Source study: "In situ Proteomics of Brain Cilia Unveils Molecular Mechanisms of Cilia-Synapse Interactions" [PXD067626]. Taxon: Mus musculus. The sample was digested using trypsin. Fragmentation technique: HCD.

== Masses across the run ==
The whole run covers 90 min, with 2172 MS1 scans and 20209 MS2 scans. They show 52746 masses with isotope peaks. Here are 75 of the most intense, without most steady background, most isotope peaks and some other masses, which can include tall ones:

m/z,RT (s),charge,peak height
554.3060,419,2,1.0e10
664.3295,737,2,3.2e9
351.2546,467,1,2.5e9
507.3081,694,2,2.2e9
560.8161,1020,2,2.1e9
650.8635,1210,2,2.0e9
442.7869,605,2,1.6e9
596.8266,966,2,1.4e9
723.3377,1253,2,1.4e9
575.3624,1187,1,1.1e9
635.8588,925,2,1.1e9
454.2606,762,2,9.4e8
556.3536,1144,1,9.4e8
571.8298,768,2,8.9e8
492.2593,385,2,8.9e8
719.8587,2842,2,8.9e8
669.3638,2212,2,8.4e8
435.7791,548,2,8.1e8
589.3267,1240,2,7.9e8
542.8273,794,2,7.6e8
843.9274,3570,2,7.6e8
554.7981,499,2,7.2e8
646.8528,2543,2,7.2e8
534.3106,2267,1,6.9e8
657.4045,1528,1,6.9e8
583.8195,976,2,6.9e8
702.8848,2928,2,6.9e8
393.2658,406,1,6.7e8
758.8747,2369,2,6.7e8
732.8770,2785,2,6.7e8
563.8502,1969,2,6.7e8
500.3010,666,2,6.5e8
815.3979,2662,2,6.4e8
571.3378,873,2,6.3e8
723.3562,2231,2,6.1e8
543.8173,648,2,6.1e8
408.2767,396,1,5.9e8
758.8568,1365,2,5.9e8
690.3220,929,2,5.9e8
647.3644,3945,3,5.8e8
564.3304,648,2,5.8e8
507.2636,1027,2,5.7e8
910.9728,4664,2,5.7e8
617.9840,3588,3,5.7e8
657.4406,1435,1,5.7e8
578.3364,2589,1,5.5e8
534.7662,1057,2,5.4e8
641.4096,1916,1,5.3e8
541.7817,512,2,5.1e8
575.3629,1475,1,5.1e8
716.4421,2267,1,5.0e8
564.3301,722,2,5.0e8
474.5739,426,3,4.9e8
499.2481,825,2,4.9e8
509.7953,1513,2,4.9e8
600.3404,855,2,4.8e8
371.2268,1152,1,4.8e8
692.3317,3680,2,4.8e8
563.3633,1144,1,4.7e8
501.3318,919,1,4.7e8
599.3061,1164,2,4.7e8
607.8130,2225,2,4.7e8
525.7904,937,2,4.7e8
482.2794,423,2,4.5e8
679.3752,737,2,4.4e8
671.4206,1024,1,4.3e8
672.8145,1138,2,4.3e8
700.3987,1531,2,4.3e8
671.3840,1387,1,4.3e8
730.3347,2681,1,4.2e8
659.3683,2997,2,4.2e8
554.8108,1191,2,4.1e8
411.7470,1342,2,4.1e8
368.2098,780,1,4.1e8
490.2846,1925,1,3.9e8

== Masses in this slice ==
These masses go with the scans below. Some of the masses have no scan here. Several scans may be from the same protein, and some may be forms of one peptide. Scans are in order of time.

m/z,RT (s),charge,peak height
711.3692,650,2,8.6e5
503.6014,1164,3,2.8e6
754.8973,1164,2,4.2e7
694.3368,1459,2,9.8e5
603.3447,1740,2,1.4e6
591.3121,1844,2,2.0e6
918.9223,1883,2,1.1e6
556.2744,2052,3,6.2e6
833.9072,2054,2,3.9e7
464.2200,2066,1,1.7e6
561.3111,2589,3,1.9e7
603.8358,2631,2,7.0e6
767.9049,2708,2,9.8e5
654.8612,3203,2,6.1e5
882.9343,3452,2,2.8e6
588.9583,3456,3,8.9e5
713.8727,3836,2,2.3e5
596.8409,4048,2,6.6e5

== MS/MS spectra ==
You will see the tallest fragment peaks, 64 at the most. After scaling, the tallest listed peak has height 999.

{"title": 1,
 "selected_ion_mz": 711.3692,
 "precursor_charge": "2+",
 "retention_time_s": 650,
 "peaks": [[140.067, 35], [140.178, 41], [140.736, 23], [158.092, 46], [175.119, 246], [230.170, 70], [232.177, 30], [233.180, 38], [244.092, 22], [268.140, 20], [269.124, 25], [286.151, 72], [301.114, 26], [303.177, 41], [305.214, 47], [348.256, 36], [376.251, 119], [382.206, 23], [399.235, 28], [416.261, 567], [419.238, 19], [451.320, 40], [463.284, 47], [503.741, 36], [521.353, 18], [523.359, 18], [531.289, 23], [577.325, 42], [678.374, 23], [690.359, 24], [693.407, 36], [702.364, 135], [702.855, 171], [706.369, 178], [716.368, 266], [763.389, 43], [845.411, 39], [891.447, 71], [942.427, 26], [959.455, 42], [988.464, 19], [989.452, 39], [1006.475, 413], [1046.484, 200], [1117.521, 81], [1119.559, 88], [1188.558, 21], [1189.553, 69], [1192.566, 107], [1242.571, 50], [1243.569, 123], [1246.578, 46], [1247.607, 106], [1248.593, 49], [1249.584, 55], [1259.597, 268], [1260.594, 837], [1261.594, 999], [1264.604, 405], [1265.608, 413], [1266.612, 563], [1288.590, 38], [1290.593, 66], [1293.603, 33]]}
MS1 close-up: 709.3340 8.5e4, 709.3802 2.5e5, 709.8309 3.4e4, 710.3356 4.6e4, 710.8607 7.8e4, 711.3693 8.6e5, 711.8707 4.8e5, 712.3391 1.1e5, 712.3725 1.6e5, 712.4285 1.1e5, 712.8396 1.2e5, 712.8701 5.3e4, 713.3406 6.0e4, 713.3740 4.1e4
Assignments:
y1 175.12
y2 303.18
y3 416.26
y4 531.29
y6 716.37
y7 845.41
y8 959.46
y9 1046.48
b1 376.25
b2 463.28
b3 577.33
b4 706.37
b5 763.39
b6 891.45
b7 1006.48
b8 1119.56
b9 1247.61
y1-NH3 158.09
y2-NH3 286.15
y3-NH3 399.24
y8-NH3 942.43
b7-H2O 988.46
b7-NH3 989.45
a1 348.26
a4 678.37
parent-H2O^2 702.36
parent-NH3^2 702.86
internal-NEG 301.11
tag ion 305.21
Peptide: [TMTpro]-ASNEGQDLQR - very high

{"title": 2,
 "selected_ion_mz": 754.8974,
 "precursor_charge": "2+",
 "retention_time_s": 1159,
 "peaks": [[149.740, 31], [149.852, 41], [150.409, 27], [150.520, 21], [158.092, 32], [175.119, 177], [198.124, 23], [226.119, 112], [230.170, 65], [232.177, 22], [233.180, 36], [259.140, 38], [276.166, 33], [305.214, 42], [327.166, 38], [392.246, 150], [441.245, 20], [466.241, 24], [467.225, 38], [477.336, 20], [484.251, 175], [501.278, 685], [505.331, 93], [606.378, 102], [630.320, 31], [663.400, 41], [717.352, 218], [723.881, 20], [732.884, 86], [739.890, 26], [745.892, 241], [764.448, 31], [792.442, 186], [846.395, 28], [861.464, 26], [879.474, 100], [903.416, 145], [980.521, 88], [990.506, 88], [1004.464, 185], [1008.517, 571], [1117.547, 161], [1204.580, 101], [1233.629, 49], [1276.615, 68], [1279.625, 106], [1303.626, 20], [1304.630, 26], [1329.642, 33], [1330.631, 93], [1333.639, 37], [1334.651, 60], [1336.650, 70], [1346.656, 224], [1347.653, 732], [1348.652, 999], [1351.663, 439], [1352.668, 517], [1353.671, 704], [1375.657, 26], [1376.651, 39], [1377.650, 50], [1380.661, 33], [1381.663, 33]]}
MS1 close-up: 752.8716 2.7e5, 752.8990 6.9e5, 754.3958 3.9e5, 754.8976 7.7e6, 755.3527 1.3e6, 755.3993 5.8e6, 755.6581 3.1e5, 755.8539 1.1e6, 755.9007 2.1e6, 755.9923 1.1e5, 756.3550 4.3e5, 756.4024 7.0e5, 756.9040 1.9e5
Assignments:
y1 175.12
y2 276.17
y4 501.28
y5 630.32
y6 717.35
y7 846.40
y8 903.42
y9 1004.46
y10 1117.55
b1 392.25
b2 505.33
b3 606.38
b4 663.40
b5 792.44
b6 879.47
b7 1008.52
b9 1233.63
y1-NH3 158.09
y2-NH3 259.14
y4-NH3 484.25
b6-H2O 861.46
b7-H2O 990.51
a2 477.34
a5 764.45
a7 980.52
parent-H2O^2 745.89
internal-PQ-CO 198.12
internal-PQ 226.12
internal-PQT 327.17
tag ion 305.21
Peptide: [TMTpro]-SLTGESEPQTR - very high

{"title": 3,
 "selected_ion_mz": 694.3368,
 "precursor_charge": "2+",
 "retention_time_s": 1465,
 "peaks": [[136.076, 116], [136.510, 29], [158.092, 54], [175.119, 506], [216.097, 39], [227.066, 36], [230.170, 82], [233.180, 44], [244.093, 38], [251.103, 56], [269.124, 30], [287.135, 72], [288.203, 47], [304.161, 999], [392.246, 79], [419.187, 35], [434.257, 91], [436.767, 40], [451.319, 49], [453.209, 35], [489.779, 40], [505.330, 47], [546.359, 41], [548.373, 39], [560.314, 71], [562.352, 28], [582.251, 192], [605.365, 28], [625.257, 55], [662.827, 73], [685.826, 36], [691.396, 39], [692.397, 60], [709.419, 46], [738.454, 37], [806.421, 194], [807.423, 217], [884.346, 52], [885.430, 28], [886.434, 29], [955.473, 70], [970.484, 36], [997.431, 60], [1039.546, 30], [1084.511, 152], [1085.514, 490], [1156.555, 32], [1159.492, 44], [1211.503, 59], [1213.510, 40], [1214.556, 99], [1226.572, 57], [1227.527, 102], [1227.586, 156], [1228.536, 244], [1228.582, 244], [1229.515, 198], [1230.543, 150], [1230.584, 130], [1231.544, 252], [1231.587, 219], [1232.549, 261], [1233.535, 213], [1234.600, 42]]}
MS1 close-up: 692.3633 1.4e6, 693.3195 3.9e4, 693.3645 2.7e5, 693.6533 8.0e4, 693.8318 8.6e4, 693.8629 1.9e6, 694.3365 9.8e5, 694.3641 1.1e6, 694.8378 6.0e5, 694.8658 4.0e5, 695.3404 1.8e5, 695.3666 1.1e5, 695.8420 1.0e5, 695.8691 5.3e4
Assignments:
y1 175.12
y2 304.16
y3 419.19
y4 582.25
b1 392.25
b2 505.33
b3 562.35
b4 691.40
b5 806.42
b7 1084.51
y1-NH3 158.09
y2-NH3 287.14
parent-NH3^2 685.83
imm. Y 136.08
Peptide: [TMTpro]-SIGEDYDER - very high

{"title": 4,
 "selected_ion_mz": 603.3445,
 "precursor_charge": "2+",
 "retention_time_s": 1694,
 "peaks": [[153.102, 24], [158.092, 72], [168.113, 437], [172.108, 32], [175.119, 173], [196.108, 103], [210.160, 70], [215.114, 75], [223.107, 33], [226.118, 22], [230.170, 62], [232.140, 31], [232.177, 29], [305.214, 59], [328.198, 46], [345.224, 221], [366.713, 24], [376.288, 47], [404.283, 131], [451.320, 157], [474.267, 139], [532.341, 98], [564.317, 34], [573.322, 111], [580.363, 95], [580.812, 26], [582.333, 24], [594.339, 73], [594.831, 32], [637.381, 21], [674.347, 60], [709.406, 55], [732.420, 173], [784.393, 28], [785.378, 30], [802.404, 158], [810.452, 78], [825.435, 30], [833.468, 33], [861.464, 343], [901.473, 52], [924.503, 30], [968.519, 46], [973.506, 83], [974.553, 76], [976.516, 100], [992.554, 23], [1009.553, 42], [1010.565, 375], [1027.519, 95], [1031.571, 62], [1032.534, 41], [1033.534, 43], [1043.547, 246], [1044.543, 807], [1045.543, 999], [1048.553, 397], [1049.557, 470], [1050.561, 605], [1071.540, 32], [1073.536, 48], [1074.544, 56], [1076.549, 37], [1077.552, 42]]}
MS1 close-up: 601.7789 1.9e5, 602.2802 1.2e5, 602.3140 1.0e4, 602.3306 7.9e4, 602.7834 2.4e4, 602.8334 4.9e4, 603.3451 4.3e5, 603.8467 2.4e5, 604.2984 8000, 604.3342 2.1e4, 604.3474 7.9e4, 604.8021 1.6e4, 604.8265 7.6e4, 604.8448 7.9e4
Assignments:
y1 175.12
y2 232.14
y3 345.22
y4 474.27
y6 674.35
y7 802.40
b1 404.28
b2 532.34
b4 732.42
b5 861.46
b6 974.55
b7 1031.57
y1-NH3 158.09
y2-NH3 215.11
y3-NH3 328.20
y7-H2O 784.39
y7-NH3 785.38
a1 376.29
a5 833.47
parent-H2O^2 594.34
parent-NH3^2 594.83
tag ion 305.21
Peptide: [TMTpro]-VQAEELGR - very high

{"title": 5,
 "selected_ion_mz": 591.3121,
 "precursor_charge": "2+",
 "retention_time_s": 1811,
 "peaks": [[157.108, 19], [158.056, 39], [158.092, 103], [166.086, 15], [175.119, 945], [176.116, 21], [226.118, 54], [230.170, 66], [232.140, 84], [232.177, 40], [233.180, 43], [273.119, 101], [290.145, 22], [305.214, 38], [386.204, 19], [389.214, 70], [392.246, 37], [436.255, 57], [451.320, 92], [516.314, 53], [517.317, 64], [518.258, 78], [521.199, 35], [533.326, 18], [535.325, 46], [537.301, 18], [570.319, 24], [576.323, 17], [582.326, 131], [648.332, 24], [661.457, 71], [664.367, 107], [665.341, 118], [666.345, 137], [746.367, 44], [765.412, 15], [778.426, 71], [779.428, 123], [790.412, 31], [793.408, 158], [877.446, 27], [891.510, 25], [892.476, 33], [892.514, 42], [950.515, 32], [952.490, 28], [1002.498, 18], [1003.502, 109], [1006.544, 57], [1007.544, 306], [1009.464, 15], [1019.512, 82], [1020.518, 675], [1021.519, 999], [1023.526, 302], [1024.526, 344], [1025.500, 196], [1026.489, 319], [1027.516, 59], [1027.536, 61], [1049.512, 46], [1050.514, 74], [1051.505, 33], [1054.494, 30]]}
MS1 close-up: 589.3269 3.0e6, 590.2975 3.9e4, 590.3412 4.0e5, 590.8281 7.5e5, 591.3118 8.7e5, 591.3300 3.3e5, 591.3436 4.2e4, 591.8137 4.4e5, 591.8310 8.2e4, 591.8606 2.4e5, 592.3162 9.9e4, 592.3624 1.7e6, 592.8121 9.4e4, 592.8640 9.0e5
Assignments:
y1 175.12
y2 290.15
y3 389.21
y4 518.26
y6 746.37
b1 436.26
b2 535.33
b3 664.37
b4 793.41
b5 892.48
y1-H2O 157.11
y1-NH3 158.09
y2-NH3 273.12
b2-H2O 517.32
a4 765.41
tag ion 305.21
Peptide: [TMTpro]-MVEEVDR - very high

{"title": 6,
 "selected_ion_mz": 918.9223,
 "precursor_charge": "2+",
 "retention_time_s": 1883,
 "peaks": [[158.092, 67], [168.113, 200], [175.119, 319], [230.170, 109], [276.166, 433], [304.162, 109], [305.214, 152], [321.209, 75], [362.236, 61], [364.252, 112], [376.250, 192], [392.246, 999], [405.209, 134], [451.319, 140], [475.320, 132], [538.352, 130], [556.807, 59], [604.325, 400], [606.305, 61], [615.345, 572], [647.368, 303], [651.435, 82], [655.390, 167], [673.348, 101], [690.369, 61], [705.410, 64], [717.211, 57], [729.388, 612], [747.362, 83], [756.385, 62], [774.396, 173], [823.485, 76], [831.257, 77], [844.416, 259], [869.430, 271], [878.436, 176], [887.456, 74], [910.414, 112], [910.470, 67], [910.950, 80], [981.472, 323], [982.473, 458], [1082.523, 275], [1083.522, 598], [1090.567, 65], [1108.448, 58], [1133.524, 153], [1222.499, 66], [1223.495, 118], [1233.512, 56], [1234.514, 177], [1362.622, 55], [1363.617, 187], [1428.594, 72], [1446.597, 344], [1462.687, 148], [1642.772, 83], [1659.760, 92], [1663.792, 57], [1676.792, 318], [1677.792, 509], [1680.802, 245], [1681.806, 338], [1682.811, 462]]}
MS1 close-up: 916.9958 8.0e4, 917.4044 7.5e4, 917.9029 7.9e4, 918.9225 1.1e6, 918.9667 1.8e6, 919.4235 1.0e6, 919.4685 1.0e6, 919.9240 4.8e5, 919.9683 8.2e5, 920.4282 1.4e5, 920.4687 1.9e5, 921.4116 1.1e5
Assignments:
y1 175.12
y2 276.17
y3 405.21
y5 615.35
y6 729.39
y7 844.42
y8 981.47
y9 1082.52
y10 1233.51
b1 392.25
b3 604.33
b7 1108.45
b8 1222.50
y1-NH3 158.09
a1 364.25
parent-NH3^2 910.41
internal-PDC[Trioxidation]THD 717.21
tag ion 305.21
Peptide: [TMTpro]-SPDC[Trioxidation]THDNPLETR - high

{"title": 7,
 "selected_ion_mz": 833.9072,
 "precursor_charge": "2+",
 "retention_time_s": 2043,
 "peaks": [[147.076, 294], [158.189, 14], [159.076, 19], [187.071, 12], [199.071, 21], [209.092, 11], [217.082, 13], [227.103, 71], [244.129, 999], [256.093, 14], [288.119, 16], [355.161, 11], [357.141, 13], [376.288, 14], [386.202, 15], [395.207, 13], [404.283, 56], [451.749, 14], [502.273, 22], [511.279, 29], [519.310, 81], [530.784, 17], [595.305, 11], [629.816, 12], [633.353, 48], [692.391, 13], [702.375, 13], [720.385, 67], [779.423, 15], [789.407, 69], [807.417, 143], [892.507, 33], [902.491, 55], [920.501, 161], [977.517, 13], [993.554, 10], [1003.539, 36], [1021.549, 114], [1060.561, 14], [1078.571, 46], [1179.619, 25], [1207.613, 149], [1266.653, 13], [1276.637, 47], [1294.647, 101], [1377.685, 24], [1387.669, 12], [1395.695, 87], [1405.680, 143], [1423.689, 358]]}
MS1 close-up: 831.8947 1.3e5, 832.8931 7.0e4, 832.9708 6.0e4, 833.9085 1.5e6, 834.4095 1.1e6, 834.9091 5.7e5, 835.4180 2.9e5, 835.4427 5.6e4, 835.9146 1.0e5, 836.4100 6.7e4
Assignments:
y1 147.08
y2 244.13
b1 404.28
b2 519.31
b3 633.35
b4 720.39
b5 807.42
b6 920.50
b7 1021.55
b8 1078.57
b9 1207.61
b10 1294.65
b11 1423.69
y2-NH3 227.10
y3-H2O 355.16
b4-H2O 702.38
b5-H2O 789.41
b6-H2O 902.49
b7-H2O 1003.54
b8-H2O 1060.56
b10-H2O 1276.64
b11-H2O 1405.68
a1 376.29
a4 692.39
a5 779.42
a6 892.51
a7 993.55
a9 1179.62
a10 1266.65
a11 1395.70
internal-TG 159.08
internal-GE 187.07
internal-ES-H2O 199.07
internal-ES 217.08
internal-TGE 288.12
Peptide: [TMTpro]-VDNSSLTGESEPQ - very high

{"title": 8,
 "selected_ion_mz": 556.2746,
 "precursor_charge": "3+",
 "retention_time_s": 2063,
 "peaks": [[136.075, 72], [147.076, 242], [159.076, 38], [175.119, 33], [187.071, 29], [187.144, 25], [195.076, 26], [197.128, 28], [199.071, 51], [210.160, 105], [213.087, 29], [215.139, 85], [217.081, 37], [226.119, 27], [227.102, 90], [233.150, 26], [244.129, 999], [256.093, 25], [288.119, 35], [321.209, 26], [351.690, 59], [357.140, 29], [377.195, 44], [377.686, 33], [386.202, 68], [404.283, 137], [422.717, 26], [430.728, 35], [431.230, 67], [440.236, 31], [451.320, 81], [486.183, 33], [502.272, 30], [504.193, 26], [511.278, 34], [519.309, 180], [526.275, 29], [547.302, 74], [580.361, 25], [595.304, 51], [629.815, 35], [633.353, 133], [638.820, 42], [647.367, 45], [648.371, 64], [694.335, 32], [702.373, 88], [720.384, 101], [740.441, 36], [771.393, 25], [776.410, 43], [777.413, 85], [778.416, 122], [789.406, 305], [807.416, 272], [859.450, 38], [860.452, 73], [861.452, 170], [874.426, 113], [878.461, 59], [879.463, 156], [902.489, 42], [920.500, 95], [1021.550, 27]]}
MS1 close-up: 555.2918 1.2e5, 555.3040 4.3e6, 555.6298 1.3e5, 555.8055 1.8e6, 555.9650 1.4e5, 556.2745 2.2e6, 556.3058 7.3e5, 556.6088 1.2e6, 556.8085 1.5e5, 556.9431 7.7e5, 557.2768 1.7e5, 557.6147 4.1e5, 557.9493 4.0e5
Same neutral mass as scan 7, at another charge and at about the same time. Recurring here: that scan's b2, b3, b4, b5, b6, b7, y1 and y2.
Assignments:
y1 147.08
y2 244.13
b1 404.28
b2 519.31
b3 633.35
b4 720.38
b5 807.42
b6 920.50
b7 1021.55
y2-H2O 226.12
y2-NH3 227.10
b4-H2O 702.37
b5-H2O 789.41
b6-H2O 902.49
internal-TG 159.08
internal-GE 187.07
internal-LT-CO 187.14
internal-LT-H2O 197.13
internal-ES-H2O 199.07
internal-LT 215.14
internal-ES 217.08
internal-TGE 288.12
Peptide: [TMTpro]-VDNSSLTGESEPQ - very high

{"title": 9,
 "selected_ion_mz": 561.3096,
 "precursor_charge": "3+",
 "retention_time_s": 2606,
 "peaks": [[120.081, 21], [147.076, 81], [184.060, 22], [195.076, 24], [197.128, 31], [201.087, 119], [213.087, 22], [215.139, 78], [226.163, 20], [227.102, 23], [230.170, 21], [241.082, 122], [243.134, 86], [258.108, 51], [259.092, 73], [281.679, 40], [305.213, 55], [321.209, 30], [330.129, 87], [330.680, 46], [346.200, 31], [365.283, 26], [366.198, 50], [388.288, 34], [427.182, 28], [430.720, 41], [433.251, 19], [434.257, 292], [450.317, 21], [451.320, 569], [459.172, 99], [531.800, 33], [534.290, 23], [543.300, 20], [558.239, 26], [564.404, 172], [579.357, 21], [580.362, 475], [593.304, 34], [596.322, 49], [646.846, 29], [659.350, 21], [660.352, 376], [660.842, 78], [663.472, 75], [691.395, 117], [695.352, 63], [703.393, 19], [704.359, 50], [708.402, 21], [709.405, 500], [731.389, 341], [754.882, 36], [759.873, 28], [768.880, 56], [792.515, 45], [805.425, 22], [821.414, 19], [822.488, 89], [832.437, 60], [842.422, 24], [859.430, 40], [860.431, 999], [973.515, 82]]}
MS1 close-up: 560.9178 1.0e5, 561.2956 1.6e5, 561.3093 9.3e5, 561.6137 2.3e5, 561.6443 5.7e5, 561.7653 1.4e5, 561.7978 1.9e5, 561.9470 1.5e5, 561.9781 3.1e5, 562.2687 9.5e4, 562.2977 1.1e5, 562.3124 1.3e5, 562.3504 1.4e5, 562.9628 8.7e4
Assignments:
y1 451.32
y1^2 226.16
y2 580.36
y3 709.41
y4 822.49
b1 434.26
b3 660.35
b4 731.39
b5 860.43
b6 973.52
y2-H2O^2 281.68
y3-H2O 691.40
y3-H2O^2 346.20
b5-H2O 842.42
a4 703.39
a5 832.44
internal-EA 201.09
internal-EI-CO 215.14
internal-PE 227.10
internal-EE-H2O 241.08
internal-EI 243.13
internal-EE 259.09
internal-EAE 330.13
internal-PEAE 427.18
tag ion 305.21
Peptide: [TMTpro]-EPEAEIEEK[TMTpro] - very high

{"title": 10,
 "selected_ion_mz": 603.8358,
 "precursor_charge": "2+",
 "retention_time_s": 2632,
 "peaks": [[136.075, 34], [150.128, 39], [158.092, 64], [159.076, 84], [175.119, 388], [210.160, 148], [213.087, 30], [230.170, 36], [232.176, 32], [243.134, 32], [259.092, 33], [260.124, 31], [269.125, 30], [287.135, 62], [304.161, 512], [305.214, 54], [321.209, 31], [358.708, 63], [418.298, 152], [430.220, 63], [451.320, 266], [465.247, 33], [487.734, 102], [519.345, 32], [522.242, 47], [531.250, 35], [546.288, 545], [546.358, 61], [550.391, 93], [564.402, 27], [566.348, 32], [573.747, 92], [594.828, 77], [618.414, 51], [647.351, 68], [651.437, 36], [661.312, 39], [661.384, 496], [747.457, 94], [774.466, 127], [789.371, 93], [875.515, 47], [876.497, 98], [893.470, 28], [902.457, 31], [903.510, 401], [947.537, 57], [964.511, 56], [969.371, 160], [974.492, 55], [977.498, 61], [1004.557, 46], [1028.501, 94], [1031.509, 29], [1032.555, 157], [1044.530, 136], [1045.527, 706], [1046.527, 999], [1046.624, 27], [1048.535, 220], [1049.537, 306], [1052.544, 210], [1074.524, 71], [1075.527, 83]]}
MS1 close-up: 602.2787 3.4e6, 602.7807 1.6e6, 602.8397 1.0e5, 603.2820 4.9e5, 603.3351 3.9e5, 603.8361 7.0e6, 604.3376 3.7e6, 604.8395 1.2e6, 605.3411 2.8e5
Assignments:
y1 175.12
y2 304.16
y4 546.29
y5 661.31
y6 789.37
b1 418.30
b2 546.36
b3 661.38
b4 774.47
b5 903.51
b6 1032.56
y1-NH3 158.09
y2-NH3 287.14
a5 875.52
a6 1004.56
parent-H2O^2 594.83
tag ion 305.21
Peptide: [TMTpro]-LQDLEER - very high

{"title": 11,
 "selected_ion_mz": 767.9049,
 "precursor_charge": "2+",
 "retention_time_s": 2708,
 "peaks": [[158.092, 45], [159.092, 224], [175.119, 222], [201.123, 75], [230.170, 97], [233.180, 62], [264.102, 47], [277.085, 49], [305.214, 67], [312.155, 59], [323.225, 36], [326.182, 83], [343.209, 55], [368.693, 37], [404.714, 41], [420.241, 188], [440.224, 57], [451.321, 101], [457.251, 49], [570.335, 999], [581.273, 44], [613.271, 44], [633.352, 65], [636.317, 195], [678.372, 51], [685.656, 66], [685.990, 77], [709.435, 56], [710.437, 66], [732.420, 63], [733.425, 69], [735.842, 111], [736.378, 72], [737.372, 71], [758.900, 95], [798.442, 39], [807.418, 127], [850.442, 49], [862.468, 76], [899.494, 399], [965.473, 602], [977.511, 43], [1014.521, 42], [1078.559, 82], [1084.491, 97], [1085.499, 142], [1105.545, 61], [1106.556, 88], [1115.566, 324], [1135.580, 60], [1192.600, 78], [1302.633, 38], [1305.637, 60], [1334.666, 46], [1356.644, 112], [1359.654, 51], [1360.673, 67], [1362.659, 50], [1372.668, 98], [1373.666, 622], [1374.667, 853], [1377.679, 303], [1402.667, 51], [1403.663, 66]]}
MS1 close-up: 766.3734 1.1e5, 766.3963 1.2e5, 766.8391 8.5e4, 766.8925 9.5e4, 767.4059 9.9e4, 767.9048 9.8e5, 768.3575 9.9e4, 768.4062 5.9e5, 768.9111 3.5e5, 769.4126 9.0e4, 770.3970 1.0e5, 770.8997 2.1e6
Assignments:
y1 175.12
y3 343.21
y5 457.25
y6 570.34
y8 798.44
y9 899.49
y10 1014.52
y11 1115.57
b1 420.24
b3 636.32
b5 850.44
b6 965.47
b7 1078.56
b8 1135.58
b9 1192.60
y1-NH3 158.09
y3-NH3 326.18
y5-NH3 440.22
parent-H2O^2 758.90
tag ion 305.21
Peptide: [TMTpro]-DTDTLDLGGPAR - very high

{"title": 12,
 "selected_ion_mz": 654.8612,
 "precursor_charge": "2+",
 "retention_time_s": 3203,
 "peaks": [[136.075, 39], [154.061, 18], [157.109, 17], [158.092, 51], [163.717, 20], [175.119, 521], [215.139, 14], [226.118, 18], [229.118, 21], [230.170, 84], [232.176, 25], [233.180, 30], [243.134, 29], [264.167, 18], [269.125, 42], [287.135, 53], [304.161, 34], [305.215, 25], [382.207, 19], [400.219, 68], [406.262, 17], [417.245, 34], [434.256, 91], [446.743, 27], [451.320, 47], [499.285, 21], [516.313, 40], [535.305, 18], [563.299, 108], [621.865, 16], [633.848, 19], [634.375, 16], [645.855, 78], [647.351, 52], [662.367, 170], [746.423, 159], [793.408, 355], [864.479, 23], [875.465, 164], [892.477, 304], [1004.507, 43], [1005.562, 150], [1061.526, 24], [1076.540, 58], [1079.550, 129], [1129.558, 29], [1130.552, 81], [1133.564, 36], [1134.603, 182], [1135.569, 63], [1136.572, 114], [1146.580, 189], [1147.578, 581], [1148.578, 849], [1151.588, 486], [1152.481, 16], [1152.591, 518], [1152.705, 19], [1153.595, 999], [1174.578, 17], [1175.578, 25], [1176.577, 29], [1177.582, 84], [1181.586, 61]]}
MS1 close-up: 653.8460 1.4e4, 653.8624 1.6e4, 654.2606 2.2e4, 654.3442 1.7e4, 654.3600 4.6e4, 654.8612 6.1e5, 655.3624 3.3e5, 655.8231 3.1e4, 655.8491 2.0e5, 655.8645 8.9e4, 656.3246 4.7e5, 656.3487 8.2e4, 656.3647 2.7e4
Assignments:
y1 175.12
y2 304.16
y3 417.25
y4 516.31
y5 647.35
y6 746.42
y7 875.47
b1 434.26
b2 563.30
b3 662.37
b4 793.41
b5 892.48
b6 1005.56
b7 1134.60
y1-H2O 157.11
y1-NH3 158.09
y2-NH3 287.14
y3-NH3 400.22
y4-NH3 499.29
a1 406.26
a2 535.31
a3 634.38
a5 864.48
parent-H2O^2 645.86
tag ion 305.22
Peptide: [TMTpro]-EEVMVLER - very high

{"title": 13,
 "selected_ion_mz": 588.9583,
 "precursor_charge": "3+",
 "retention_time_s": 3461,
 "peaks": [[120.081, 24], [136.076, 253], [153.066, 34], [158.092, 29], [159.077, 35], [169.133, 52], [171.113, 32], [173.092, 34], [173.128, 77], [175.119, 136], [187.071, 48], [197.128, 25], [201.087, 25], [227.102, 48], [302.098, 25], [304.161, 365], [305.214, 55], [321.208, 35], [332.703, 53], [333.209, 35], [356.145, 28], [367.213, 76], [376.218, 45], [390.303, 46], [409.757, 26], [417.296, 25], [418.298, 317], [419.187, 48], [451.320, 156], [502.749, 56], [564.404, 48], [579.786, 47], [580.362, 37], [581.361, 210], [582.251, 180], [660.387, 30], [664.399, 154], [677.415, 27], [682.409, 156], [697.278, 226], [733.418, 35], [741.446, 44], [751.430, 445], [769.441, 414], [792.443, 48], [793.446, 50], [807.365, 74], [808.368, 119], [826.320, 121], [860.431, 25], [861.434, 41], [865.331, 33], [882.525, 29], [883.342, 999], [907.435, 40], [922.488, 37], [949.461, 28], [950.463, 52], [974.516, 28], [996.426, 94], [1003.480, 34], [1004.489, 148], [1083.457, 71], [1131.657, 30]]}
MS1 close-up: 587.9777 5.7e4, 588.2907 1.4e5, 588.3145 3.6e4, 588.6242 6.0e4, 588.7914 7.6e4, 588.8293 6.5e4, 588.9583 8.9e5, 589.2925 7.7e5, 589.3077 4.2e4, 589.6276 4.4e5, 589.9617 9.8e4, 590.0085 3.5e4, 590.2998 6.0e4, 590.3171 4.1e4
Relative to scan 3, this peptide measures about 377.19 Da heavier. The peaks in common include that scan's y1, y2, y3 and y4. Shifted by that mass: that scan's b1 to 769.44 (b4 here), b2 to 882.53 (b5 here).
Assignments:
y1 175.12
y2 304.16
y3 419.19
y4 582.25
y5 697.28
y6 826.32
y7 883.34
y8 996.43
y9 1083.46
b1 418.30
b2 581.36
b3 682.41
b4 769.44
b5 882.53
y1-NH3 158.09
y7-H2O 865.33
b3-H2O 664.40
b4-H2O 751.43
a1 390.30
a4 741.45
internal-GE-CO 159.08
internal-IG 171.11
internal-GE 187.07
internal-GED 302.10
imm. Y 136.08
tag ion 305.21
Peptide: [TMTpro]-IYTSIGEDYDER - very high

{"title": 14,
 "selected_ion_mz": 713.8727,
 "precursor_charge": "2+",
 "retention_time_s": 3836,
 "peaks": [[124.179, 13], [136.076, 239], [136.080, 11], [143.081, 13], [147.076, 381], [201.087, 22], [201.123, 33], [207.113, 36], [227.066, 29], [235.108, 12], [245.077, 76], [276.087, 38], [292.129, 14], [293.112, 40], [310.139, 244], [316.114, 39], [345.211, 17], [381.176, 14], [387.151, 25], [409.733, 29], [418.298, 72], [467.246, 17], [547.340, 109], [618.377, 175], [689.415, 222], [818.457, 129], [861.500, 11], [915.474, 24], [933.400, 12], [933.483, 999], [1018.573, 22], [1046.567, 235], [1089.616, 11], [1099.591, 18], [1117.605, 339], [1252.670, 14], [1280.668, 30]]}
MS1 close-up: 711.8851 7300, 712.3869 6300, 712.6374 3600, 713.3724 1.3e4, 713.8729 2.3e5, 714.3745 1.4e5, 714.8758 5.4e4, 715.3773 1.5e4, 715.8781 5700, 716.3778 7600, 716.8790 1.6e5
Assignments:
y1 147.08
y2 310.14
y3 381.18
b1 418.30
b2 547.34
b3 618.38
b4 689.42
b5 818.46
b6 933.48
b7 1046.57
b8 1117.61
b9 1280.67
y2-H2O 292.13
y2-NH3 293.11
b6-H2O 915.47
b8-H2O 1099.59
a7 1018.57
a8 1089.62
a9 1252.67
internal-AA 143.08
internal-EA 201.09
internal-AY-CO 207.11
internal-ED-H2O 227.07
internal-AY 235.11
internal-ED 245.08
internal-AED 316.11
internal-AAED 387.15
imm. Y 136.08
Peptide: [TMTpro]-LEAAEDIAYQ - very high

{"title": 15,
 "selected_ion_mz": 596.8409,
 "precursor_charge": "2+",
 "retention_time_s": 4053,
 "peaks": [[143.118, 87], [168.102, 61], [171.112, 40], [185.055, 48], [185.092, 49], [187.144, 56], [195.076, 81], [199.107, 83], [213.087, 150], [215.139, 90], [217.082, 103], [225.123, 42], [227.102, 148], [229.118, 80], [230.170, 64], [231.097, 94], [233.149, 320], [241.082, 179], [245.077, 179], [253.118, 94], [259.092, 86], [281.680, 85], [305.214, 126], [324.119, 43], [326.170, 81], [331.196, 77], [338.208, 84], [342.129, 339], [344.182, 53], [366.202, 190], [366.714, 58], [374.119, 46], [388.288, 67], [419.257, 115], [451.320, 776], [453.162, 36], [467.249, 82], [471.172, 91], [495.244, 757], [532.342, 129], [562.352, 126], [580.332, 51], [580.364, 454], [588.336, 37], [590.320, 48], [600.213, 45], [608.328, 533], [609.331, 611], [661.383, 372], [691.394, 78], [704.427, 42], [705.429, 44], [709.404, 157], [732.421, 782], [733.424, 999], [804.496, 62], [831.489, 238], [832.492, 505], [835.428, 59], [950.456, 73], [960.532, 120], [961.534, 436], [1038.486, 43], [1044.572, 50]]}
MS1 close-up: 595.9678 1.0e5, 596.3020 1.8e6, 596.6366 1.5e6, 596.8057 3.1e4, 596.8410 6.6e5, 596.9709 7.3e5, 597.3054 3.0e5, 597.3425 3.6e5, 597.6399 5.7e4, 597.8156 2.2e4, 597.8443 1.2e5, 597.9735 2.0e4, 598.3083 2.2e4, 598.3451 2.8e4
Assignments:
y2 233.15
b1 419.26
b2 532.34
b3 661.38
b4 732.42
b5 831.49
b6 960.53
y2-H2O 215.14
y3-H2O 344.18
a4 704.43
tag ion 305.21
Peptide: [TMTpro]-NLEAVETL - very high

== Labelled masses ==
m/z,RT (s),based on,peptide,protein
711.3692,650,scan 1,[TMTpro]-ASNEGQDLQR,Ppip5k1
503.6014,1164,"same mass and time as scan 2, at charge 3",[TMTpro]-SLTGESEPQTR,Atp1a3 (or a close relative)
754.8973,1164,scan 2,[TMTpro]-SLTGESEPQTR,Atp1a3 (or a close relative)
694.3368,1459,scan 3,[TMTpro]-SIGEDYDER,Phb1
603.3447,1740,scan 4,[TMTpro]-VQAEELGR,Ppip5k1 (or a close relative)
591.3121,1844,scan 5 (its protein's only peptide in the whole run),[TMTpro]-MVEEVDR,Pald1 (rests on one peptide)
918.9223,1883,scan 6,[TMTpro]-SPDC[Trioxidation]THDNPLETR,Atp1a3
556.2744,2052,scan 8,[TMTpro]-VDNSSLTGESEPQ,Atp1a3 (or a close relative)
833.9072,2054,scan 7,[TMTpro]-VDNSSLTGESEPQ,Atp1a3 (or a close relative)
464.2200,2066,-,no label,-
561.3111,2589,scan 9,[TMTpro]-EPEAEIEEK[TMTpro],Ppip5k1
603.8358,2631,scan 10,[TMTpro]-LQDLEER,Dhx16
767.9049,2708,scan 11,[TMTpro]-DTDTLDLGGPAR,Dhx16
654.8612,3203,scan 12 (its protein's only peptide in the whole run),[TMTpro]-EEVMVLER,Ccnk (rests on one peptide)
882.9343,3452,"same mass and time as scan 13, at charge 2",[TMTpro]-IYTSIGEDYDER,Phb1
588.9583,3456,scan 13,[TMTpro]-IYTSIGEDYDER,Phb1
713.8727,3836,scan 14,[TMTpro]-LEAAEDIAYQ,Phb1
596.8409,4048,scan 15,[TMTpro]-NLEAVETL,Atp1a3 (or a close relative)

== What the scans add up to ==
- Scans 1, 4 and 9: 3 peptides of Inositol hexakisphosphate and diphosphoinositol-pentakisphosphate kinase 1 (Ppip5k1, A2ARP1). These scans cover residues 458-466, 501-510 and 533-540 of its 1436 residues. 1 of the peptides could also come from a close relative.
- Scans 2, 6, 7, 8 and 15: 4 peptides of Sodium/potassium-transporting ATPase subunit alpha-3 (Atp1a3, Q6PIC6). These scans cover residues 203-230 and 350-357 of its 1013 residues. 3 of the peptides could also come from a close relative.
- Scans 3, 13 and 14: 3 peptides of Prohibitin 1 (Phb1, P67778). These scans cover residues 106-117 and 241-250 of its 272 residues.
- Scans 10 and 11: 2 peptides of Pre-mRNA-splicing factor ATP-dependent RNA helicase DHX16 (Dhx16, Q921Y1). These scans cover residues 49-60 and 175-181 of its 1044 residues.